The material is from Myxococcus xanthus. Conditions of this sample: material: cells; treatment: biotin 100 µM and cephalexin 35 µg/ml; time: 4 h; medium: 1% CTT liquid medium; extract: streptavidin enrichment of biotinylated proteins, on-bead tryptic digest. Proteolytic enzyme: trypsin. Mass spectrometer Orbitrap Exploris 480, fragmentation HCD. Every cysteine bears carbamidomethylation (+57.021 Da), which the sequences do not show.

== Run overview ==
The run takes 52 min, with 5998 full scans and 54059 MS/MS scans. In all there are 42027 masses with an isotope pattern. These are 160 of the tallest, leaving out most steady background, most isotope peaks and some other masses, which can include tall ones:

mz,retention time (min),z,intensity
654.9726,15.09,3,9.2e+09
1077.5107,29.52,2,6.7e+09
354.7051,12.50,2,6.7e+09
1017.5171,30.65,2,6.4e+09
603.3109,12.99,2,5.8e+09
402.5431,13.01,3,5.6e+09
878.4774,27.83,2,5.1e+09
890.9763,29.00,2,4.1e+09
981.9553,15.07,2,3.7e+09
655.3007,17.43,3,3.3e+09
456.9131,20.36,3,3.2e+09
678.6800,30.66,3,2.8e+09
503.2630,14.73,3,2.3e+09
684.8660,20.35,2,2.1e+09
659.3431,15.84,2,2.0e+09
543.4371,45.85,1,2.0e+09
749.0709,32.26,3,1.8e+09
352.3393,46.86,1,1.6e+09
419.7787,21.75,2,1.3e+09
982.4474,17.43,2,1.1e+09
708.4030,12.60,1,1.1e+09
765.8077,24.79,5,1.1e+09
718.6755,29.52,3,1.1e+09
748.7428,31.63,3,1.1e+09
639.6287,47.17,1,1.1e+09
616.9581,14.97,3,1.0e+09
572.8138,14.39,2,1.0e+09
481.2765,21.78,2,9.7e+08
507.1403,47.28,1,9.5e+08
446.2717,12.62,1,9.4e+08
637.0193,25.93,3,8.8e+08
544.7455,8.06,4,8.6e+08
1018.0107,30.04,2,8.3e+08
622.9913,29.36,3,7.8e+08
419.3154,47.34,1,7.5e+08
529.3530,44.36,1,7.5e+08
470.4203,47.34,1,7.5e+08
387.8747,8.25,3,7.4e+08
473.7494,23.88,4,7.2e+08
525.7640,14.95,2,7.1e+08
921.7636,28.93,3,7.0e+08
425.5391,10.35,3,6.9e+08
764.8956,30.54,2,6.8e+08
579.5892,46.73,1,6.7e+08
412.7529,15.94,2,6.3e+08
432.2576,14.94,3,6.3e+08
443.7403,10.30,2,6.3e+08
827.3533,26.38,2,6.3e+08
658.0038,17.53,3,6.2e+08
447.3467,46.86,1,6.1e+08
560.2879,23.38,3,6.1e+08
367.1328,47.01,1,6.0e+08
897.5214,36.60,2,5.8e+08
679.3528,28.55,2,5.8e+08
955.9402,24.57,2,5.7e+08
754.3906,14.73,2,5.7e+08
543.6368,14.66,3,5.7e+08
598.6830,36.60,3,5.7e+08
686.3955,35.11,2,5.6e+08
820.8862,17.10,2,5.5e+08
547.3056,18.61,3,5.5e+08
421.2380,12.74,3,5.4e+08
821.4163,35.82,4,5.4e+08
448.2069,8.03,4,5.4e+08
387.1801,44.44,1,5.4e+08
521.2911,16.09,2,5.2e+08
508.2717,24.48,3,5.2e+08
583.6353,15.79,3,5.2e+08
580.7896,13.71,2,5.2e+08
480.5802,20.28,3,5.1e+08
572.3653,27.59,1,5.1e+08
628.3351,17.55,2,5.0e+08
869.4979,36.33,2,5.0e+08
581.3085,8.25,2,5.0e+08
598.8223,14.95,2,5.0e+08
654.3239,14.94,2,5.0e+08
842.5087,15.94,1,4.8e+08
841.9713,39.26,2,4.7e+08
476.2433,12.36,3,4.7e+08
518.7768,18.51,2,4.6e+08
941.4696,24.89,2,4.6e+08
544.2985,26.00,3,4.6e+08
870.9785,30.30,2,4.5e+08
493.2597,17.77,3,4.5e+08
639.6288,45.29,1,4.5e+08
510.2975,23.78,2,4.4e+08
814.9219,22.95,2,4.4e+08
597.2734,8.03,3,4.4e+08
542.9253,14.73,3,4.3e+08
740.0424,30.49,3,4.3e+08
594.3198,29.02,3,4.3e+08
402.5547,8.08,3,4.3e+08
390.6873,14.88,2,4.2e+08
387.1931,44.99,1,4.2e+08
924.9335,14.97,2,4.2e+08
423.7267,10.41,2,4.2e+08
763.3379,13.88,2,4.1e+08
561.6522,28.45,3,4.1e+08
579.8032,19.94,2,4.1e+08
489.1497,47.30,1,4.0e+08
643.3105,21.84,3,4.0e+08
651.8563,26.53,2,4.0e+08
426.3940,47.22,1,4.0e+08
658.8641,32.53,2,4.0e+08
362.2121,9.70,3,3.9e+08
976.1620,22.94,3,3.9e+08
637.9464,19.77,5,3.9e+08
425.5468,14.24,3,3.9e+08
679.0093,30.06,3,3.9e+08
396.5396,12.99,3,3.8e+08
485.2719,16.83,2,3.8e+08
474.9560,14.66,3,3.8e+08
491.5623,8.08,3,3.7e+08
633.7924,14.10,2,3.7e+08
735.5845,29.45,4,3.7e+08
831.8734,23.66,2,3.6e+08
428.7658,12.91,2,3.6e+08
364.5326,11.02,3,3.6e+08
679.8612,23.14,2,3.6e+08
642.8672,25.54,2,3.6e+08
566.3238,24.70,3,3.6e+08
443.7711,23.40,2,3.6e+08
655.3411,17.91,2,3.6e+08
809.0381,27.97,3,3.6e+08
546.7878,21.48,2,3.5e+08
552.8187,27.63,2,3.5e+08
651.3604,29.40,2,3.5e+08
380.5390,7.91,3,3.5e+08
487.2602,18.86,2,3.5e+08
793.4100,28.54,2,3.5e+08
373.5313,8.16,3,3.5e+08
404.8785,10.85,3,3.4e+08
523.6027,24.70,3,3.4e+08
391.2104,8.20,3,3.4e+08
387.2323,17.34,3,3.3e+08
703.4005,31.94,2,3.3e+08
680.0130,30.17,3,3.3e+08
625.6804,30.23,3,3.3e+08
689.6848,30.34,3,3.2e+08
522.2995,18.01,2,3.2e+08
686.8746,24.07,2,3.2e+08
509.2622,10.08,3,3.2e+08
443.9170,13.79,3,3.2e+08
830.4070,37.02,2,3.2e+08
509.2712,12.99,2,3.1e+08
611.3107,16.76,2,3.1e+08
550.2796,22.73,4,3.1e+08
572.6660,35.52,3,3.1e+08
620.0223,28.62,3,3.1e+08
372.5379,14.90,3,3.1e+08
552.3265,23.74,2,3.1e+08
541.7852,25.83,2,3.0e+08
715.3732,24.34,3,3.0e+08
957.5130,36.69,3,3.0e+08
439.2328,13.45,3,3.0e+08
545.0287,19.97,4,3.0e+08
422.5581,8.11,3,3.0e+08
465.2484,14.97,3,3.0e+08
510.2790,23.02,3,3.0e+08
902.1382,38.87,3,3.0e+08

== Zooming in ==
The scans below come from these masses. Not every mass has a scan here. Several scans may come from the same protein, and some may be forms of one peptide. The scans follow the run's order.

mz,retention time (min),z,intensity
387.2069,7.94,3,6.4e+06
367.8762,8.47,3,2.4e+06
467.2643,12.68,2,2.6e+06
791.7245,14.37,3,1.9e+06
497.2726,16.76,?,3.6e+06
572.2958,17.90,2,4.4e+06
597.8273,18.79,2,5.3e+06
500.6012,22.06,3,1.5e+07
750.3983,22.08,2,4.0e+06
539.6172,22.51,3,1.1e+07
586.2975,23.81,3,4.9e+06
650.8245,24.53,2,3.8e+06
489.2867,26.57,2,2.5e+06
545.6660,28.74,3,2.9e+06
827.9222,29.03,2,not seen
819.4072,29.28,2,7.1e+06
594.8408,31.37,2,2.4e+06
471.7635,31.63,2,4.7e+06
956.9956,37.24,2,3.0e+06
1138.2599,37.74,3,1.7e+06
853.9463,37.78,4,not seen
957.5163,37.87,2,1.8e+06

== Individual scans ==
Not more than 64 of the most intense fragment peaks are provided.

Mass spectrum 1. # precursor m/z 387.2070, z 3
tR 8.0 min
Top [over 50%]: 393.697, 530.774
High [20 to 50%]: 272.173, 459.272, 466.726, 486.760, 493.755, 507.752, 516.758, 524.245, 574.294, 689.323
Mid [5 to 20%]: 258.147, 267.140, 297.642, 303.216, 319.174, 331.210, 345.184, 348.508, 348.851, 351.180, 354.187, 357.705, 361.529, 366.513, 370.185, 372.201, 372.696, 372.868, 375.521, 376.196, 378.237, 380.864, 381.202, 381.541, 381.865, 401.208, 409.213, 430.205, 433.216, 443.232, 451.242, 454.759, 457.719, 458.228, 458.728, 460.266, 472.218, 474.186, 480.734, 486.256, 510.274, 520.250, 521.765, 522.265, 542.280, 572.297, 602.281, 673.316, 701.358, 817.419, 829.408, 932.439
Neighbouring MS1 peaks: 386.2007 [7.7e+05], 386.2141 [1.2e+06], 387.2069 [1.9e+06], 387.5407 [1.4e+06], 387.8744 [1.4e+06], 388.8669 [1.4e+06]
Peak identities:
mz,ion
331.210,y3
351.180,b6(2+)
354.187,y10(3+)
381.202,precursor-H2O(3+)
409.213,y8(2+)
457.719,y9-H2O(2+)
459.272,y5
466.726,y9(2+)
474.186,int. DKDD
521.765,y10-H2O(2+)
522.265,y10-NH3(2+)
530.774,y10(2+)
574.294,y6
689.323,y7
817.419,y8
829.408,b8
932.439,y9
Call: VKDKDDAGVGR (confidence 99%)
Protein: enoyl-CoA hydratase (fadJ, Q1D1F2)

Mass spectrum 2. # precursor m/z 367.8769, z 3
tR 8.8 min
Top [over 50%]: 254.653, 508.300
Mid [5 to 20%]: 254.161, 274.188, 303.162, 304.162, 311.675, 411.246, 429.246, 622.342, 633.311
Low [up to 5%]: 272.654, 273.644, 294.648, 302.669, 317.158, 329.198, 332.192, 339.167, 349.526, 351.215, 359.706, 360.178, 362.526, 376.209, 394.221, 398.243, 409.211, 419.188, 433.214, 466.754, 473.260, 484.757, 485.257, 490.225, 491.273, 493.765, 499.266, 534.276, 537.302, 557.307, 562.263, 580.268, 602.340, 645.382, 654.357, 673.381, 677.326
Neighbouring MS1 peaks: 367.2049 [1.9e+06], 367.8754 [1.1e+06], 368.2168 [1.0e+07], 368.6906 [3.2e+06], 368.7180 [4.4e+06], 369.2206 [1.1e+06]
Peak identities:
mz,ion
254.161,b2
332.192,y4
351.215,b3
376.209,y9(2+)
429.246,y5
473.260,y11(2+)
557.307,y7
602.340,b6
645.382,a7
654.357,y8
673.381,b7
Call: RPPPPGAPGAGK (confidence 90%)
Protein: Translation initiation factor IF-3 (infC, P48516)

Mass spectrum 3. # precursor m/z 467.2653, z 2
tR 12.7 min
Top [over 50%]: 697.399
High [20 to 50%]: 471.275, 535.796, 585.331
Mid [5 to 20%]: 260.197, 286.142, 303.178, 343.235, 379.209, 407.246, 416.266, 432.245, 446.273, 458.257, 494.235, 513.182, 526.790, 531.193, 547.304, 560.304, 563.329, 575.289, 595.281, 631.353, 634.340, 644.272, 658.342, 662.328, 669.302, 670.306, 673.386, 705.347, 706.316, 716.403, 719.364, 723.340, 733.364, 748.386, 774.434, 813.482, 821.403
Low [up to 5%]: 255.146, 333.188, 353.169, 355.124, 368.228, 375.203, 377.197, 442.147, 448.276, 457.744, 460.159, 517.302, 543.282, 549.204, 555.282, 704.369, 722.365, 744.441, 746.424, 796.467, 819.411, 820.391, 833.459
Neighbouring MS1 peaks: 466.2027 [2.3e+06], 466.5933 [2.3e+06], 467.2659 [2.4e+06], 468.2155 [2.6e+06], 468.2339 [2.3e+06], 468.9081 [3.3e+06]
Peak identities:
mz,ion
303.178,y3
416.266,y4
458.257,precursor-H2O(2+)
631.353,b6
697.399,y7
796.467,y8
Call: HVPSPLAGR (confidence 50%); something else (confidence 50%)
Protein: DUF4388 domain-containing protein (HNV28_31750, A0A7Y4MUN7), if the peptide is right

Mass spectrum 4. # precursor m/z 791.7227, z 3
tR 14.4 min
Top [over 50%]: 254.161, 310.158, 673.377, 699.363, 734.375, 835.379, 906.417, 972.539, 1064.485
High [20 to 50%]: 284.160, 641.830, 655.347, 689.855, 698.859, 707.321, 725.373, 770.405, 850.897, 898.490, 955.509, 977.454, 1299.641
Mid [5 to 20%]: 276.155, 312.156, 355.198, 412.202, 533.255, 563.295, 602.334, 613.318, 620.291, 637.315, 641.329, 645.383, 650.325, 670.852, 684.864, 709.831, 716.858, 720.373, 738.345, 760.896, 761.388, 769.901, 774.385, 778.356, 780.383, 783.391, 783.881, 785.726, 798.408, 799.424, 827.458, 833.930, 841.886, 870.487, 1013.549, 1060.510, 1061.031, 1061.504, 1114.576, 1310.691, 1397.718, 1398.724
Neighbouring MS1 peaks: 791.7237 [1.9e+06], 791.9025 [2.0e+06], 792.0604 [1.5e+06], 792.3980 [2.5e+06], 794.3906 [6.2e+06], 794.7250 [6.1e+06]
Relative to scan 2, the neutral mass is about 1271.54 Da heavier. Shared peaks include that scan's b2, b6 and b7.
Peak identities:
mz,ion
254.161,b2
276.155,y2
412.202,int. GK[+226.0776]
533.255,y5
602.334,b6
620.291,y6
637.315,int. PGAGK[+226.0776]
645.383,a7
655.347,b12(2+)
673.377,b7
689.855,b13-H2O(2+)
698.859,b13(2+)
707.321,y7
709.831,y13(2+)
725.373,b14-H2O(2+)
734.375,b14(2+)
738.345,y14(2+)
760.896,b15-H2O(2+)
761.388,b15-NH3(2+)
769.901,b15(2+)
770.405,b15(2+) isotope
778.356,y8
785.726,precursor-H2O(3+)
798.408,b16(2+)
827.458,b9
833.930,b17(2+)
835.379,y9
841.886,y17-H2O(2+)
850.897,y17(2+)
898.490,b10
906.417,y10
955.509,b11
977.454,y11
1060.510,y22(2+)
1064.485,y12
Call: RPPPPGAPGAGK[+226.0776]SAAGASSGAEEK (confidence 90%)
Protein: Translation initiation factor IF-3 (infC, P48516)

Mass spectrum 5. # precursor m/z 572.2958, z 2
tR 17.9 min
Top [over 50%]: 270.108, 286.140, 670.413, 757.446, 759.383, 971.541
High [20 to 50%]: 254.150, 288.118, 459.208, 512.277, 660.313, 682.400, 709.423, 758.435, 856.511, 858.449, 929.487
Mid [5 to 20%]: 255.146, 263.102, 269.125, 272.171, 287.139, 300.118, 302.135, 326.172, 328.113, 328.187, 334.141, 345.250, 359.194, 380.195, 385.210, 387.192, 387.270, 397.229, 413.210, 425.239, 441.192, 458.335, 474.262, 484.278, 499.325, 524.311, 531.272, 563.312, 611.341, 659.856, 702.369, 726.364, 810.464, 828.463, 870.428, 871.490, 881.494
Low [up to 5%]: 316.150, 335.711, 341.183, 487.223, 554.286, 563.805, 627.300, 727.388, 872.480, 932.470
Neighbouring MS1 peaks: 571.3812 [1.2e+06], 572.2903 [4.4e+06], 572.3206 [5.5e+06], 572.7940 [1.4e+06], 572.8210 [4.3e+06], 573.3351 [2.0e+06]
Peak identities:
mz,ion
255.146,y2-NH3
272.171,y2
286.140,b3
328.187,int. VVE
380.195,y6(2+)
385.210,b4
484.278,b5
531.272,y4
660.313,y5
759.383,y6
858.449,y7
929.487,y8
Call: DVAVVEQMPR (confidence 99%)
Protein: Translation initiation factor IF-3 (infC, P48516)
Another precursor seems to contribute: DFAQGLVTHR/2 at m/z 572.30, with b2 263.102, b3 334.141, y6 682.400, y7 810.464, y8 881.494

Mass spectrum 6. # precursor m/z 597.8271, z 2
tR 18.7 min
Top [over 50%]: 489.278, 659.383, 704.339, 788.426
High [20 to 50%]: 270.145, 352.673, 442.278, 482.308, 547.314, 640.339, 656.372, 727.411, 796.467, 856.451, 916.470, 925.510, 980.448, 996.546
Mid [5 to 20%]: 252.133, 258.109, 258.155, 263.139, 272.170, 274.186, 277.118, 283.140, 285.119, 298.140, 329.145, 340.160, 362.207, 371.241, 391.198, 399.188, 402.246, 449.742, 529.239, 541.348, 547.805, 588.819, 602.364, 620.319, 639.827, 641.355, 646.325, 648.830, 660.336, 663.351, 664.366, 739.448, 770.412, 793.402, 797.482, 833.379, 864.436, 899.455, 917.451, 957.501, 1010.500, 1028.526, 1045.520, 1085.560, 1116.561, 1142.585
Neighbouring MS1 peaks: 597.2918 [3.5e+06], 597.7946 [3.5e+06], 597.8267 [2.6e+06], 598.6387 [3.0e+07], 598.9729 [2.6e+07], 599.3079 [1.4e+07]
Peak identities:
mz,ion
252.133,b3-H2O
270.145,b3
272.170,y2
399.188,b4
482.308,y4
588.819,precursor-H2O(2+)
739.448,y7
796.467,y8
925.510,y9
996.546,y10
Call: TPAEGGSIPLPR (confidence 99%)
Protein: DUF4388 domain-containing protein (HNV28_31750, A0A7Y4MUN7)
Another precursor seems to contribute: YVQSSIAEQEGLSQVR/3 at m/z 598.64, with b2 263.139, y2 274.186, b3 391.198, y3 402.246, y4 489.278, y5 602.364, y6 659.383, y7 788.426, y9 1045.520, y10 1116.561

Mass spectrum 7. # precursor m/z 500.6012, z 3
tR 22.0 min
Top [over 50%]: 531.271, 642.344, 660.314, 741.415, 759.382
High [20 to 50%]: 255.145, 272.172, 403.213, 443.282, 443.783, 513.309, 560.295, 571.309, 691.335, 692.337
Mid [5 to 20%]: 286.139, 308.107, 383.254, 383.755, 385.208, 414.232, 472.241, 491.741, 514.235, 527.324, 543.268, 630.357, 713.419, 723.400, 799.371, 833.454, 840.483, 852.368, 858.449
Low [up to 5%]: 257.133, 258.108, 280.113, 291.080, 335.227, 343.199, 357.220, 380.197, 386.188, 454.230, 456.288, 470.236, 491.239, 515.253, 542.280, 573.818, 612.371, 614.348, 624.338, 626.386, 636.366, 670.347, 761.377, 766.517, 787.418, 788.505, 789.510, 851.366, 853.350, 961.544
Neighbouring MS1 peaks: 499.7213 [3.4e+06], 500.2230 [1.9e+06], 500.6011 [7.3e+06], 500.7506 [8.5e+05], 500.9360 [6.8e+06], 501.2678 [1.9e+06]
Against scan 5, the neutral mass is about 356.20 Da heavier. Shared peaks include that scan's y2, y4, y5, y6, y6(2+) and y7. Moved by the same mass: scan 5's b3 to 642.344 (b6 here), b4 to 741.415 (b7 here), b5 to 840.483 (b8 here).
Peak identities:
mz,ion
255.145,y2-NH3
258.108,int. EQ
272.172,y2
286.139,int. DVA
343.199,int. KDV
380.197,y6(2+)
385.208,int. DVAV
386.188,y3-NH3
403.213,y3
414.232,int. KDVA
454.230,b4-H2O
472.241,b4
531.271,y4
571.309,b5
614.348,a6
624.338,b6-H2O
642.344,b6
660.314,y5
713.419,a7
723.400,b7-H2O
741.415,b7
759.382,y6
840.483,b8
858.449,y7
Call: DLKDVAVVEQMPR (confidence 99%)
Protein: Translation initiation factor IF-3 (infC, P48516)

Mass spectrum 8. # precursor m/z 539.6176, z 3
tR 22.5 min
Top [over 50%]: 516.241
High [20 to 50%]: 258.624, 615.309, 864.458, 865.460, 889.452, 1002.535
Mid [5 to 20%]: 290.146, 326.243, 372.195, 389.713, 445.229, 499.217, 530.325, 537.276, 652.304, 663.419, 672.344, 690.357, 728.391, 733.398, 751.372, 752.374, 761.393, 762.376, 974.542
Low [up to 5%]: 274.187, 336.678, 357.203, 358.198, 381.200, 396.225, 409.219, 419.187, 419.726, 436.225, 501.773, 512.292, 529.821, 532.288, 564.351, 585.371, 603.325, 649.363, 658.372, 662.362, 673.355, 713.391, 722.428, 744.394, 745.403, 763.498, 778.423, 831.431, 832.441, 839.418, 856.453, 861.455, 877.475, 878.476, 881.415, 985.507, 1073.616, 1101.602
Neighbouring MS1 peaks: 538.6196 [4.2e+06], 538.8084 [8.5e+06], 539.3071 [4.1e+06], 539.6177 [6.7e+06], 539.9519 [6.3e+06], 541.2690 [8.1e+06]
Peak identities:
mz,ion
258.624,y4(2+)
290.146,y2
336.678,b6-H2O(2+)
372.195,b7-H2O(2+)
381.200,b7(2+)
419.187,y3
419.726,y7-H2O(2+)
436.225,b8-H2O(2+)
445.229,b8(2+)
499.217,y4-NH3
501.773,b9(2+)
516.241,y4
532.288,b4
603.325,b5
615.309,y5
662.362,a6
672.344,b6-H2O
690.357,b6
728.391,y6
733.398,a7
761.393,b7
839.418,y7-NH3
856.453,y7
861.455,a8
889.452,b8
974.542,a9
985.507,b9-NH3
1002.535,b9
1073.616,a10
1101.602,b10
Call: FRIDASAQLVPEDR (confidence 99%)
Protein: DUF4388 domain-containing protein (HNV28_31750, A0A7Y4MUN7)
Another precursor seems to contribute: VIIVDGASFR/2 at m/z 538.81, with b3 326.243, y3 409.219, y5 537.276, y6 652.304, y7 751.372, y8 864.458

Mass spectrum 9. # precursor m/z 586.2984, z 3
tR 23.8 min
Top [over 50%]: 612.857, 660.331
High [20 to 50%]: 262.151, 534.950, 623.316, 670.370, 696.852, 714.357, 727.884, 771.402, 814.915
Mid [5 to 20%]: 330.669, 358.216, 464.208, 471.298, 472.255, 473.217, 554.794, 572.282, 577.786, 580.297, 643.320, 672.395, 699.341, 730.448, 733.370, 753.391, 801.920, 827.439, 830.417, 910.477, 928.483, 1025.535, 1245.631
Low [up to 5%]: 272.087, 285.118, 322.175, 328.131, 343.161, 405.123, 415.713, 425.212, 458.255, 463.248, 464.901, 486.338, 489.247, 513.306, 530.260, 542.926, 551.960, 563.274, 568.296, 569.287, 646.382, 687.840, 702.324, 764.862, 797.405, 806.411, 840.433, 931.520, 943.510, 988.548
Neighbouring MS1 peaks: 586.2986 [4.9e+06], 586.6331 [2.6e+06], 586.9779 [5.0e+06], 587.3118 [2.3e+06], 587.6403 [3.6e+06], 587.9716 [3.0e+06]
Peak identities:
mz,ion
285.118,b4-H2O
405.123,int. SSDD
471.298,y8(2+)
486.338,y4
580.297,precursor-H2O(3+)
612.857,y11(2+)
670.370,y12(2+)
727.884,y13(2+)
771.402,y14(2+)
814.915,y15(2+)
Call: GASSDDPADRLGEVLVR (confidence 99%)
Protein: DUF4388 domain-containing protein (HNV28_31750, A0A7Y4MUN7)

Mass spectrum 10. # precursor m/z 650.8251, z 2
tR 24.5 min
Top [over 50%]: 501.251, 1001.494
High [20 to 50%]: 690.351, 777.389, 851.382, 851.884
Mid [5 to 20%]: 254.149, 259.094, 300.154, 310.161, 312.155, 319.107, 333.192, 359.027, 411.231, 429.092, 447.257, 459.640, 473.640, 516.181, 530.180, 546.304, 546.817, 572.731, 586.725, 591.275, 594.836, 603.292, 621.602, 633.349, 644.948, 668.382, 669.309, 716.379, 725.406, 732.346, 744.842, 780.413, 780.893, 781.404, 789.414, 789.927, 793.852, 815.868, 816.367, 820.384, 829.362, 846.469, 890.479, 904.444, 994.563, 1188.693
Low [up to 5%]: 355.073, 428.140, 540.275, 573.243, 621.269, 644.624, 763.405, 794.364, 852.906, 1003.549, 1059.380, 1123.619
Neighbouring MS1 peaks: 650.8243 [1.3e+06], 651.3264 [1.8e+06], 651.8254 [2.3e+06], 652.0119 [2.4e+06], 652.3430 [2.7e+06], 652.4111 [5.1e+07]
Peak identities:
mz,ion
300.154,b3
312.155,int. VPD
333.192,y2
501.251,y8(2+)
591.275,y4
669.309,int. PDVVEE
690.351,y5
789.414,y6
904.444,y7
1001.494,y8
Call: EAVPDVVEEWK (confidence 99%)
Protein: YdhG-like domain-containing protein (MXAN_5406, Q1D1C0)

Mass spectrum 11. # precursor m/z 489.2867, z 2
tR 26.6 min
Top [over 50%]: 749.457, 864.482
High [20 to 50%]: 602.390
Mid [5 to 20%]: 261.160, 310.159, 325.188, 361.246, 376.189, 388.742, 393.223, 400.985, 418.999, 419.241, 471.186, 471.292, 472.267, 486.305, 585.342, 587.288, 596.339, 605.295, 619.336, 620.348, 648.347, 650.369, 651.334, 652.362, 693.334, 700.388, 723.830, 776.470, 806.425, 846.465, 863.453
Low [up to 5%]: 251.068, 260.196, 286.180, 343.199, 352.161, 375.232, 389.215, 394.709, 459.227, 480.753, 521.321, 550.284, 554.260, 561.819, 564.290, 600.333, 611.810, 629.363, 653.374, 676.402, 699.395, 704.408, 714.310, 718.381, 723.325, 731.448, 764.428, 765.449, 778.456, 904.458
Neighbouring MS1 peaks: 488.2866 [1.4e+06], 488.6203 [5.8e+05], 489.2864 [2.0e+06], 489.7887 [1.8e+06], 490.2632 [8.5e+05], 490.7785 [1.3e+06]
Peak identities:
mz,ion
260.196,y2
261.160,int. FL
325.188,int. LQT-H2O
343.199,int. LQT
361.246,y3
375.232,y6(2+)
376.189,b3
471.292,y4-H2O
602.390,y5
718.381,b6
731.448,y6-H2O
749.457,y6
846.465,y7-H2O
864.482,y7
Call: IDFLQTIK (confidence 99%)
Protein: enoyl-CoA hydratase (fadJ, Q1D1F2)

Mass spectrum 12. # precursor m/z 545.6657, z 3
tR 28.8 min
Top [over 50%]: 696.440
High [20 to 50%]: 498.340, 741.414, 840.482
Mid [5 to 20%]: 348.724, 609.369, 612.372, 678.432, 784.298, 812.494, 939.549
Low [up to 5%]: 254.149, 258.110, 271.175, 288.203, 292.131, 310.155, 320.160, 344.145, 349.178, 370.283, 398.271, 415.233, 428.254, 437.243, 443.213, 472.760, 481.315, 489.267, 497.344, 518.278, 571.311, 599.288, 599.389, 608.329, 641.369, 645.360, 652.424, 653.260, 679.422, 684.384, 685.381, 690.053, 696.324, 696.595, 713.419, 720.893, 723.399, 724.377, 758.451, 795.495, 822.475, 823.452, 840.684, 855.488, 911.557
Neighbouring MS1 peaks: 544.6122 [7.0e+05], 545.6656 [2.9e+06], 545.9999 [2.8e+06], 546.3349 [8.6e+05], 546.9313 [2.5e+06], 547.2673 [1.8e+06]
Peak identities:
mz,ion
271.175,y2-NH3
288.203,y2
344.145,int. VDE
348.724,y6(2+)
443.213,int. VVDE
481.315,y4-NH3
497.344,b5
498.340,y4
599.389,y5
612.372,b6
678.432,y6-H2O
696.440,y6
713.419,a7
723.399,b7-H2O
741.414,b7
822.475,b8-H2O
823.452,b8-NH3
840.482,b8
911.557,a9
939.549,b9
Call: KLGVVDEVVPTPILR (confidence 99%)
Protein: enoyl-CoA hydratase (fadJ, Q1D1F2)

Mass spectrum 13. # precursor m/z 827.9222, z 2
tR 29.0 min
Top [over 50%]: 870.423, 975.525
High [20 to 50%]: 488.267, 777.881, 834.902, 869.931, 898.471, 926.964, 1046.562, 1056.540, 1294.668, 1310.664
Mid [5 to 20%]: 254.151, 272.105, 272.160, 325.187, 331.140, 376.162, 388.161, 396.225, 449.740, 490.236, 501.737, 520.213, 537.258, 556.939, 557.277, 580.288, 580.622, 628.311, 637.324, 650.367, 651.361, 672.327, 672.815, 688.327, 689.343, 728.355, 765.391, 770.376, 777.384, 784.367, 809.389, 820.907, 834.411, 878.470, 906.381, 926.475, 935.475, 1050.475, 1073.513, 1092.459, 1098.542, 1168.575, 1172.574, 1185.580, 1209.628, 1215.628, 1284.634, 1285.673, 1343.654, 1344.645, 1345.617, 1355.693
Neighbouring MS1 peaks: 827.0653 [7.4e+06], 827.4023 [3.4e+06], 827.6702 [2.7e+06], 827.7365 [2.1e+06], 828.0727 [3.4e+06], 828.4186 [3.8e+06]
Peak identities: -
Call: unassigned
A peptide near this m/z would explain some peaks: TMKEPTWQAVTYAPIDYQAIR/3 at m/z 828.08, with b4 490.236, y6 765.391, y7 878.470, y8 975.525, y9 1046.562, b9 1073.513, b10 1172.574, y10 1209.628

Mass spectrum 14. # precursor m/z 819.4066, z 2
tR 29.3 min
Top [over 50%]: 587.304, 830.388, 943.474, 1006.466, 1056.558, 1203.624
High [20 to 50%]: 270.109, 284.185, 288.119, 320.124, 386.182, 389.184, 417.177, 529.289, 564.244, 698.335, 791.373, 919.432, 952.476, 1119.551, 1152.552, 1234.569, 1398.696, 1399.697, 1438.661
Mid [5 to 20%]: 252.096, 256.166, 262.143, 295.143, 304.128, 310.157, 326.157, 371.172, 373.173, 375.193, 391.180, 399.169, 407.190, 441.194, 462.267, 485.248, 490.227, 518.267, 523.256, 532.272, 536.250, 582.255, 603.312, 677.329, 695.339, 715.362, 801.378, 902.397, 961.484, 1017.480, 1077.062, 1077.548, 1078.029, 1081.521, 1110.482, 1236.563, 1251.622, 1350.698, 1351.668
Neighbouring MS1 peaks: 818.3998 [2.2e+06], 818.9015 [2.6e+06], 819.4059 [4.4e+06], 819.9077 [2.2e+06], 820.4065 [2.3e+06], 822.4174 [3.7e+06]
Peak identities:
mz,ion
262.143,y2
270.109,b3-H2O
288.119,b3
295.143,int. FF
373.173,y3-H2O
391.180,y3
417.177,b4-H2O
564.244,b5-H2O
582.255,b5
587.304,y5
677.329,b6-H2O
695.339,b6
698.335,y6-NH3
715.362,y6
830.388,y7
943.474,y8
1056.558,y9
1203.624,y10
1350.698,y11
Call: EGTFFLIDQPVEDK (confidence 99%)
Protein: DUF4388 domain-containing protein (HNV28_31750, A0A7Y4MUN7)

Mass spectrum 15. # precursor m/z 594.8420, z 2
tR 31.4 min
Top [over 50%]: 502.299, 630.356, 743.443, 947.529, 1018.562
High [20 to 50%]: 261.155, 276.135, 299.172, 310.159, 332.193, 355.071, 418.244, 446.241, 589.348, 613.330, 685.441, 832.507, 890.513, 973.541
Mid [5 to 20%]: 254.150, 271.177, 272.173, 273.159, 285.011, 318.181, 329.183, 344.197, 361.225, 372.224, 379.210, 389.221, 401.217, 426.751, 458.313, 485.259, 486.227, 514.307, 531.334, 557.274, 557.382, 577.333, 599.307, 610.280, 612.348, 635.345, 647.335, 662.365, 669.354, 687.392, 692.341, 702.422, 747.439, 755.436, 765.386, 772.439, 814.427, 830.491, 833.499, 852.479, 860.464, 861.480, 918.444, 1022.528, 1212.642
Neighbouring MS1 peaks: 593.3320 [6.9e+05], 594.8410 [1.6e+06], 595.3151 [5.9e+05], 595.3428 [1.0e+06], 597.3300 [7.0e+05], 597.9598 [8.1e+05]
Peak identities:
mz,ion
261.155,y2
271.177,a4
276.135,int. AGF
299.172,b4
318.181,int. GFI
332.193,y3
372.224,y7(2+)
389.221,int. FIQ
418.244,a5
446.241,b5
502.299,y5
613.330,y6-NH3
630.356,y6
687.392,b7
743.443,y7
890.513,y8
947.529,y9
1018.562,y10
Call: GLAGFIQGLANK (confidence 99%)
Protein: enoyl-CoA hydratase (fadJ, Q1D1F2)

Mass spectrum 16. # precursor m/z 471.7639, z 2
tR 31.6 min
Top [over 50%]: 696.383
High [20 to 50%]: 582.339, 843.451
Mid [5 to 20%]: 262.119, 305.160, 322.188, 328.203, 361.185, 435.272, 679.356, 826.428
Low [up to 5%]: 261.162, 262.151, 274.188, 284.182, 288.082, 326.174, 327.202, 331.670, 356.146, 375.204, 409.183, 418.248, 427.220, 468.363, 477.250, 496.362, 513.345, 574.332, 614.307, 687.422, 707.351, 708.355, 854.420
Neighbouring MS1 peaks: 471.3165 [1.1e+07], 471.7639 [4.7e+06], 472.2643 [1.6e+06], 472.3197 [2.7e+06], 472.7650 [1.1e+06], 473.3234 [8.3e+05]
Peak identities:
mz,ion
261.162,int. FI
262.119,int. FN
305.160,y2-NH3
322.188,y2
361.185,b3
375.204,int. NFI
418.248,y3-NH3
435.272,y3
582.339,y4
679.356,y5-NH3
696.383,y5
826.428,y6-NH3
843.451,y6
Call: VFNFIFR (confidence 99%)
Protein: DUF4388 domain-containing protein (HNV28_31750, A0A7Y4MUN7)

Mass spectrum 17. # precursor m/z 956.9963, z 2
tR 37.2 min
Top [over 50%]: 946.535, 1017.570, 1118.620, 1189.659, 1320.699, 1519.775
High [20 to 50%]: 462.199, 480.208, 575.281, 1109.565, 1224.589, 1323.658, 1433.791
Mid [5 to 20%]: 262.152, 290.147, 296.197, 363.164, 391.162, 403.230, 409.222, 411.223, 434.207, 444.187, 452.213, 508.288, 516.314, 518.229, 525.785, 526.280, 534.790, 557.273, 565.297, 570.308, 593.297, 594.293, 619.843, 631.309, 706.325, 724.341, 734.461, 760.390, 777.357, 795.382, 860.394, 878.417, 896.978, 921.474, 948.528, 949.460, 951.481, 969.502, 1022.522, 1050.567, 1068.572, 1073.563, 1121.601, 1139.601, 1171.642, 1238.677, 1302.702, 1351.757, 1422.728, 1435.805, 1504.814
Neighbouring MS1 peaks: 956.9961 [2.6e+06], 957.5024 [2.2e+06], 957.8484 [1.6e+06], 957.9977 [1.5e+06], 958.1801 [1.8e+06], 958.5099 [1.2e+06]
Peak identities:
mz,ion
262.152,y2
391.162,b4-H2O
409.222,y3
452.213,a5
462.199,b5-H2O
480.208,b5
508.288,y4
565.297,a6
575.281,b6-H2O
593.297,b6
706.325,b7-H2O
724.341,b7
734.461,y6
777.357,b8-H2O
795.382,b8
878.417,b9-H2O
946.535,y8
949.460,b10-H2O
1017.570,y9
1118.620,y10
1171.642,y11-H2O
1189.659,y11
1302.702,y12-H2O
1320.699,y12
1433.791,y13
1504.814,y14
Call: SGTYALMATAPDLLVFSR (confidence 99%)
Protein: DUF4388 domain-containing protein (HNV28_31750, A0A7Y4MUN7)

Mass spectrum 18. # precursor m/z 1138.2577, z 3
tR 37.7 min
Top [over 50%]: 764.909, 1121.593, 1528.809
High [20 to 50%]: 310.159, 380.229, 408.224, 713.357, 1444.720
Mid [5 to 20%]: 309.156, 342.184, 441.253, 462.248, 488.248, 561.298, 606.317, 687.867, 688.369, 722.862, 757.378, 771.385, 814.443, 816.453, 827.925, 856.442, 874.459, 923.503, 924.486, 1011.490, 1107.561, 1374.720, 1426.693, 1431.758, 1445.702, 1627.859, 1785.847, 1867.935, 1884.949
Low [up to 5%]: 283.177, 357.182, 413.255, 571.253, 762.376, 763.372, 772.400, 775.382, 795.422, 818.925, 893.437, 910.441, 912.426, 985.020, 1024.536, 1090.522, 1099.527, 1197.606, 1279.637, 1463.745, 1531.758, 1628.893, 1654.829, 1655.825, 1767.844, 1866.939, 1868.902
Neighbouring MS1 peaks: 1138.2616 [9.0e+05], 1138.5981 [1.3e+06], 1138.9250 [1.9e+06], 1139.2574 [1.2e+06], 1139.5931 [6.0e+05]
Peak identities:
mz,ion
309.156,int. PGPG
342.184,int. PLM
357.182,y6(2+)
408.224,int. PGPGV
441.253,int. PLMV
462.248,y8(2+)
488.248,y4
561.298,y10(2+)
571.253,int. TDK[+226.0776]
687.867,y13(2+)
688.369,b7
713.357,y6
722.862,b12(2+)
757.378,b8-H2O
762.376,b13-H2O(2+)
764.909,y15(2+)
771.385,b13(2+)
814.443,y16(2+)
818.925,b14-H2O(2+)
827.925,b14(2+)
856.442,b9-H2O
874.459,b9
893.437,b15(2+)
923.503,y8
985.020,y19(2+)
1011.490,b18-NH3(2+)
1024.536,y9
1090.522,b11
1121.593,y10
1374.720,y13
1426.693,b12-H2O
1431.758,y14
1444.720,b12
1463.745,y26-NH3(2+)
1528.809,y15
1627.859,y16
1654.829,b14
1655.825,b14 isotope
1866.939,b16-H2O
1867.935,b16-NH3
1884.949,b16
Call: LLEGGFASVTDK[+226.0776]PLMVPGPGVPTPIPQPSER (confidence 90%)
Protein: DUF4388 domain-containing protein (HNV28_31750, A0A7Y4MUN7)

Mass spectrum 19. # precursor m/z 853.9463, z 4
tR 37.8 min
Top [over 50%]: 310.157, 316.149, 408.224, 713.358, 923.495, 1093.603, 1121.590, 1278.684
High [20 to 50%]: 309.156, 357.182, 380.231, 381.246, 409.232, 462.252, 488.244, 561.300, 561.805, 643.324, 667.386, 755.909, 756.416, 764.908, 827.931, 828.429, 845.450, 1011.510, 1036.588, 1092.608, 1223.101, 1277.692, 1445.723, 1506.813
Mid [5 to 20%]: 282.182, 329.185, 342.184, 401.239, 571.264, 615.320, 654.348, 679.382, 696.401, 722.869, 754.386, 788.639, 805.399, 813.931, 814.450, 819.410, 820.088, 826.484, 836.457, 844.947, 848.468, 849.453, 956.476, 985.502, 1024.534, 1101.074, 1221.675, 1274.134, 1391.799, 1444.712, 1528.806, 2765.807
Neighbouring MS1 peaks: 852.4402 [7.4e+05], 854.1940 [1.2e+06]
Peak identities:
mz,ion
309.156,int. PGPG
316.149,int. VTD
342.184,int. PLM
357.182,y6(2+)
408.224,int. PGPGV
462.252,y8(2+)
488.244,y4
561.300,y10(2+)
561.805,y10(2+) isotope
713.358,y6
722.869,b12(2+)
755.909,y15-H2O(2+)
756.416,y15-H2O(2+) isotope
764.908,y15(2+)
814.450,y16(2+)
819.410,b14-NH3(2+)
827.931,b14(2+)
828.429,b14(2+) isotope
849.453,precursor-H2O(4+)
923.495,y8
1011.510,b18-NH3(2+)
1024.534,y9
1121.590,y10
1277.692,y12
1444.712,b12
1445.723,b12 isotope
1528.806,y15
Call: LLEGGFASVTDK[+226.0776]PLMVPGPGVPTPIPQPSER (confidence 35%); something else (confidence 65%)
Protein: DUF4388 domain-containing protein (HNV28_31750, A0A7Y4MUN7), if the peptide is right

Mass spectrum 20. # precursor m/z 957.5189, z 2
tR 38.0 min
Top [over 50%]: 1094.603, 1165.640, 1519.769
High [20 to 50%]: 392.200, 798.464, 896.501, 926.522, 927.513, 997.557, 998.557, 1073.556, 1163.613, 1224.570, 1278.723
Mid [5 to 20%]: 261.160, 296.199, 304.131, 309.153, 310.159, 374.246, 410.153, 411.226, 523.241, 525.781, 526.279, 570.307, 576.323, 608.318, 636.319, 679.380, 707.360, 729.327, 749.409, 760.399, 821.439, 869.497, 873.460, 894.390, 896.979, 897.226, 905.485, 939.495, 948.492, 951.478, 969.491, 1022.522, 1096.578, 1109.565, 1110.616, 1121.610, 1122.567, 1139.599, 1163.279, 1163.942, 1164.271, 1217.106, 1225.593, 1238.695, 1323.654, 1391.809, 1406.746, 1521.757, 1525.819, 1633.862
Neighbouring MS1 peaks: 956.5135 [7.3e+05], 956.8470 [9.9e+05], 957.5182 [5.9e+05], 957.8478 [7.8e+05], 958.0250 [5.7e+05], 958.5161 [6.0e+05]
Peak identities:
mz,ion
392.200,b3
523.241,b4
636.319,b5
749.409,b6
896.501,y6
997.557,y7
998.557,y7 isotope
1094.603,y8
1165.640,y9
1278.723,y10
1391.809,y11
Call: LMFMILAPTPK[+226.0776]VAQK (confidence 80%); LMFMILAPTPKVAQK[+226.0776] (confidence 5%)
The peaks do not settle the modification site.
Protein: Translation initiation factor IF-3 (infC, P48516)

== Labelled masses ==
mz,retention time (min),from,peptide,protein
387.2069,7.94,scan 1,VKDKDDAGVGR,fadJ
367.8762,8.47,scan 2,RPPPPGAPGAGK,infC
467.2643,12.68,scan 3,HVPSPLAGR (only a guess),"DUF4388 domain-containing protein (A0A7Y4MUN7), if the peptide is right"
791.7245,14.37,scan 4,RPPPPGAPGAGK[+226.0776]SAAGASSGAEEK,infC
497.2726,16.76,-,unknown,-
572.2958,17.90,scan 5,DVAVVEQMPR,infC
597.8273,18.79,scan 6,TPAEGGSIPLPR,DUF4388 domain-containing protein (A0A7Y4MUN7)
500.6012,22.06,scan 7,DLKDVAVVEQMPR,infC
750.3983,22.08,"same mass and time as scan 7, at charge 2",DLKDVAVVEQMPR,infC
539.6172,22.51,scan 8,FRIDASAQLVPEDR,DUF4388 domain-containing protein (A0A7Y4MUN7)
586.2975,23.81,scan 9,GASSDDPADRLGEVLVR,DUF4388 domain-containing protein (A0A7Y4MUN7)
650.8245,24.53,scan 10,EAVPDVVEEWK,YdhG-like domain-containing protein (Q1D1C0)
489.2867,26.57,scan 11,IDFLQTIK,fadJ
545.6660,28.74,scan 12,KLGVVDEVVPTPILR,fadJ
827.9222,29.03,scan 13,unknown,-
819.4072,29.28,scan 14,EGTFFLIDQPVEDK,DUF4388 domain-containing protein (A0A7Y4MUN7)
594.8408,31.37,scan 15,GLAGFIQGLANK,fadJ
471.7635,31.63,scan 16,VFNFIFR,DUF4388 domain-containing protein (A0A7Y4MUN7)
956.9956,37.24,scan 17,SGTYALMATAPDLLVFSR,DUF4388 domain-containing protein (A0A7Y4MUN7)
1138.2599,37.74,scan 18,LLEGGFASVTDK[+226.0776]PLMVPGPGVPTPIPQPSER,DUF4388 domain-containing protein (A0A7Y4MUN7)
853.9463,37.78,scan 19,LLEGGFASVTDK[+226.0776]PLMVPGPGVPTPIPQPSER (only a guess),"DUF4388 domain-containing protein (A0A7Y4MUN7), if the peptide is right"
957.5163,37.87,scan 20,LMFMILAPTPK[+226.0776]VAQK (site uncertain),infC

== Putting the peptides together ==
- Scans 1, 11, 12 and 15: 4 peptides of enoyl-CoA hydratase (fadJ, Q1D1F2). These scans cover residues 77-84, 187-201, 237-248 and 378-388 of its 746 residues.
- Scans 2, 4, 5, 7 and 20: 5 peptides of Translation initiation factor IF-3 (infC, P48516). These scans cover residues 153-165, 170-184 and 198-221 of its 247 residues.
- Scans 6, 8, 9, 14, 16, 17 and 18: 7 peptides of DUF4388 domain-containing protein (HNV28_31750, A0A7Y4MUN7). These scans cover residues 41-54, 64-93, 141-157, 213-226, 311-341 and 365-371 of its 481 residues. Scans 3 and 19 may belong here too.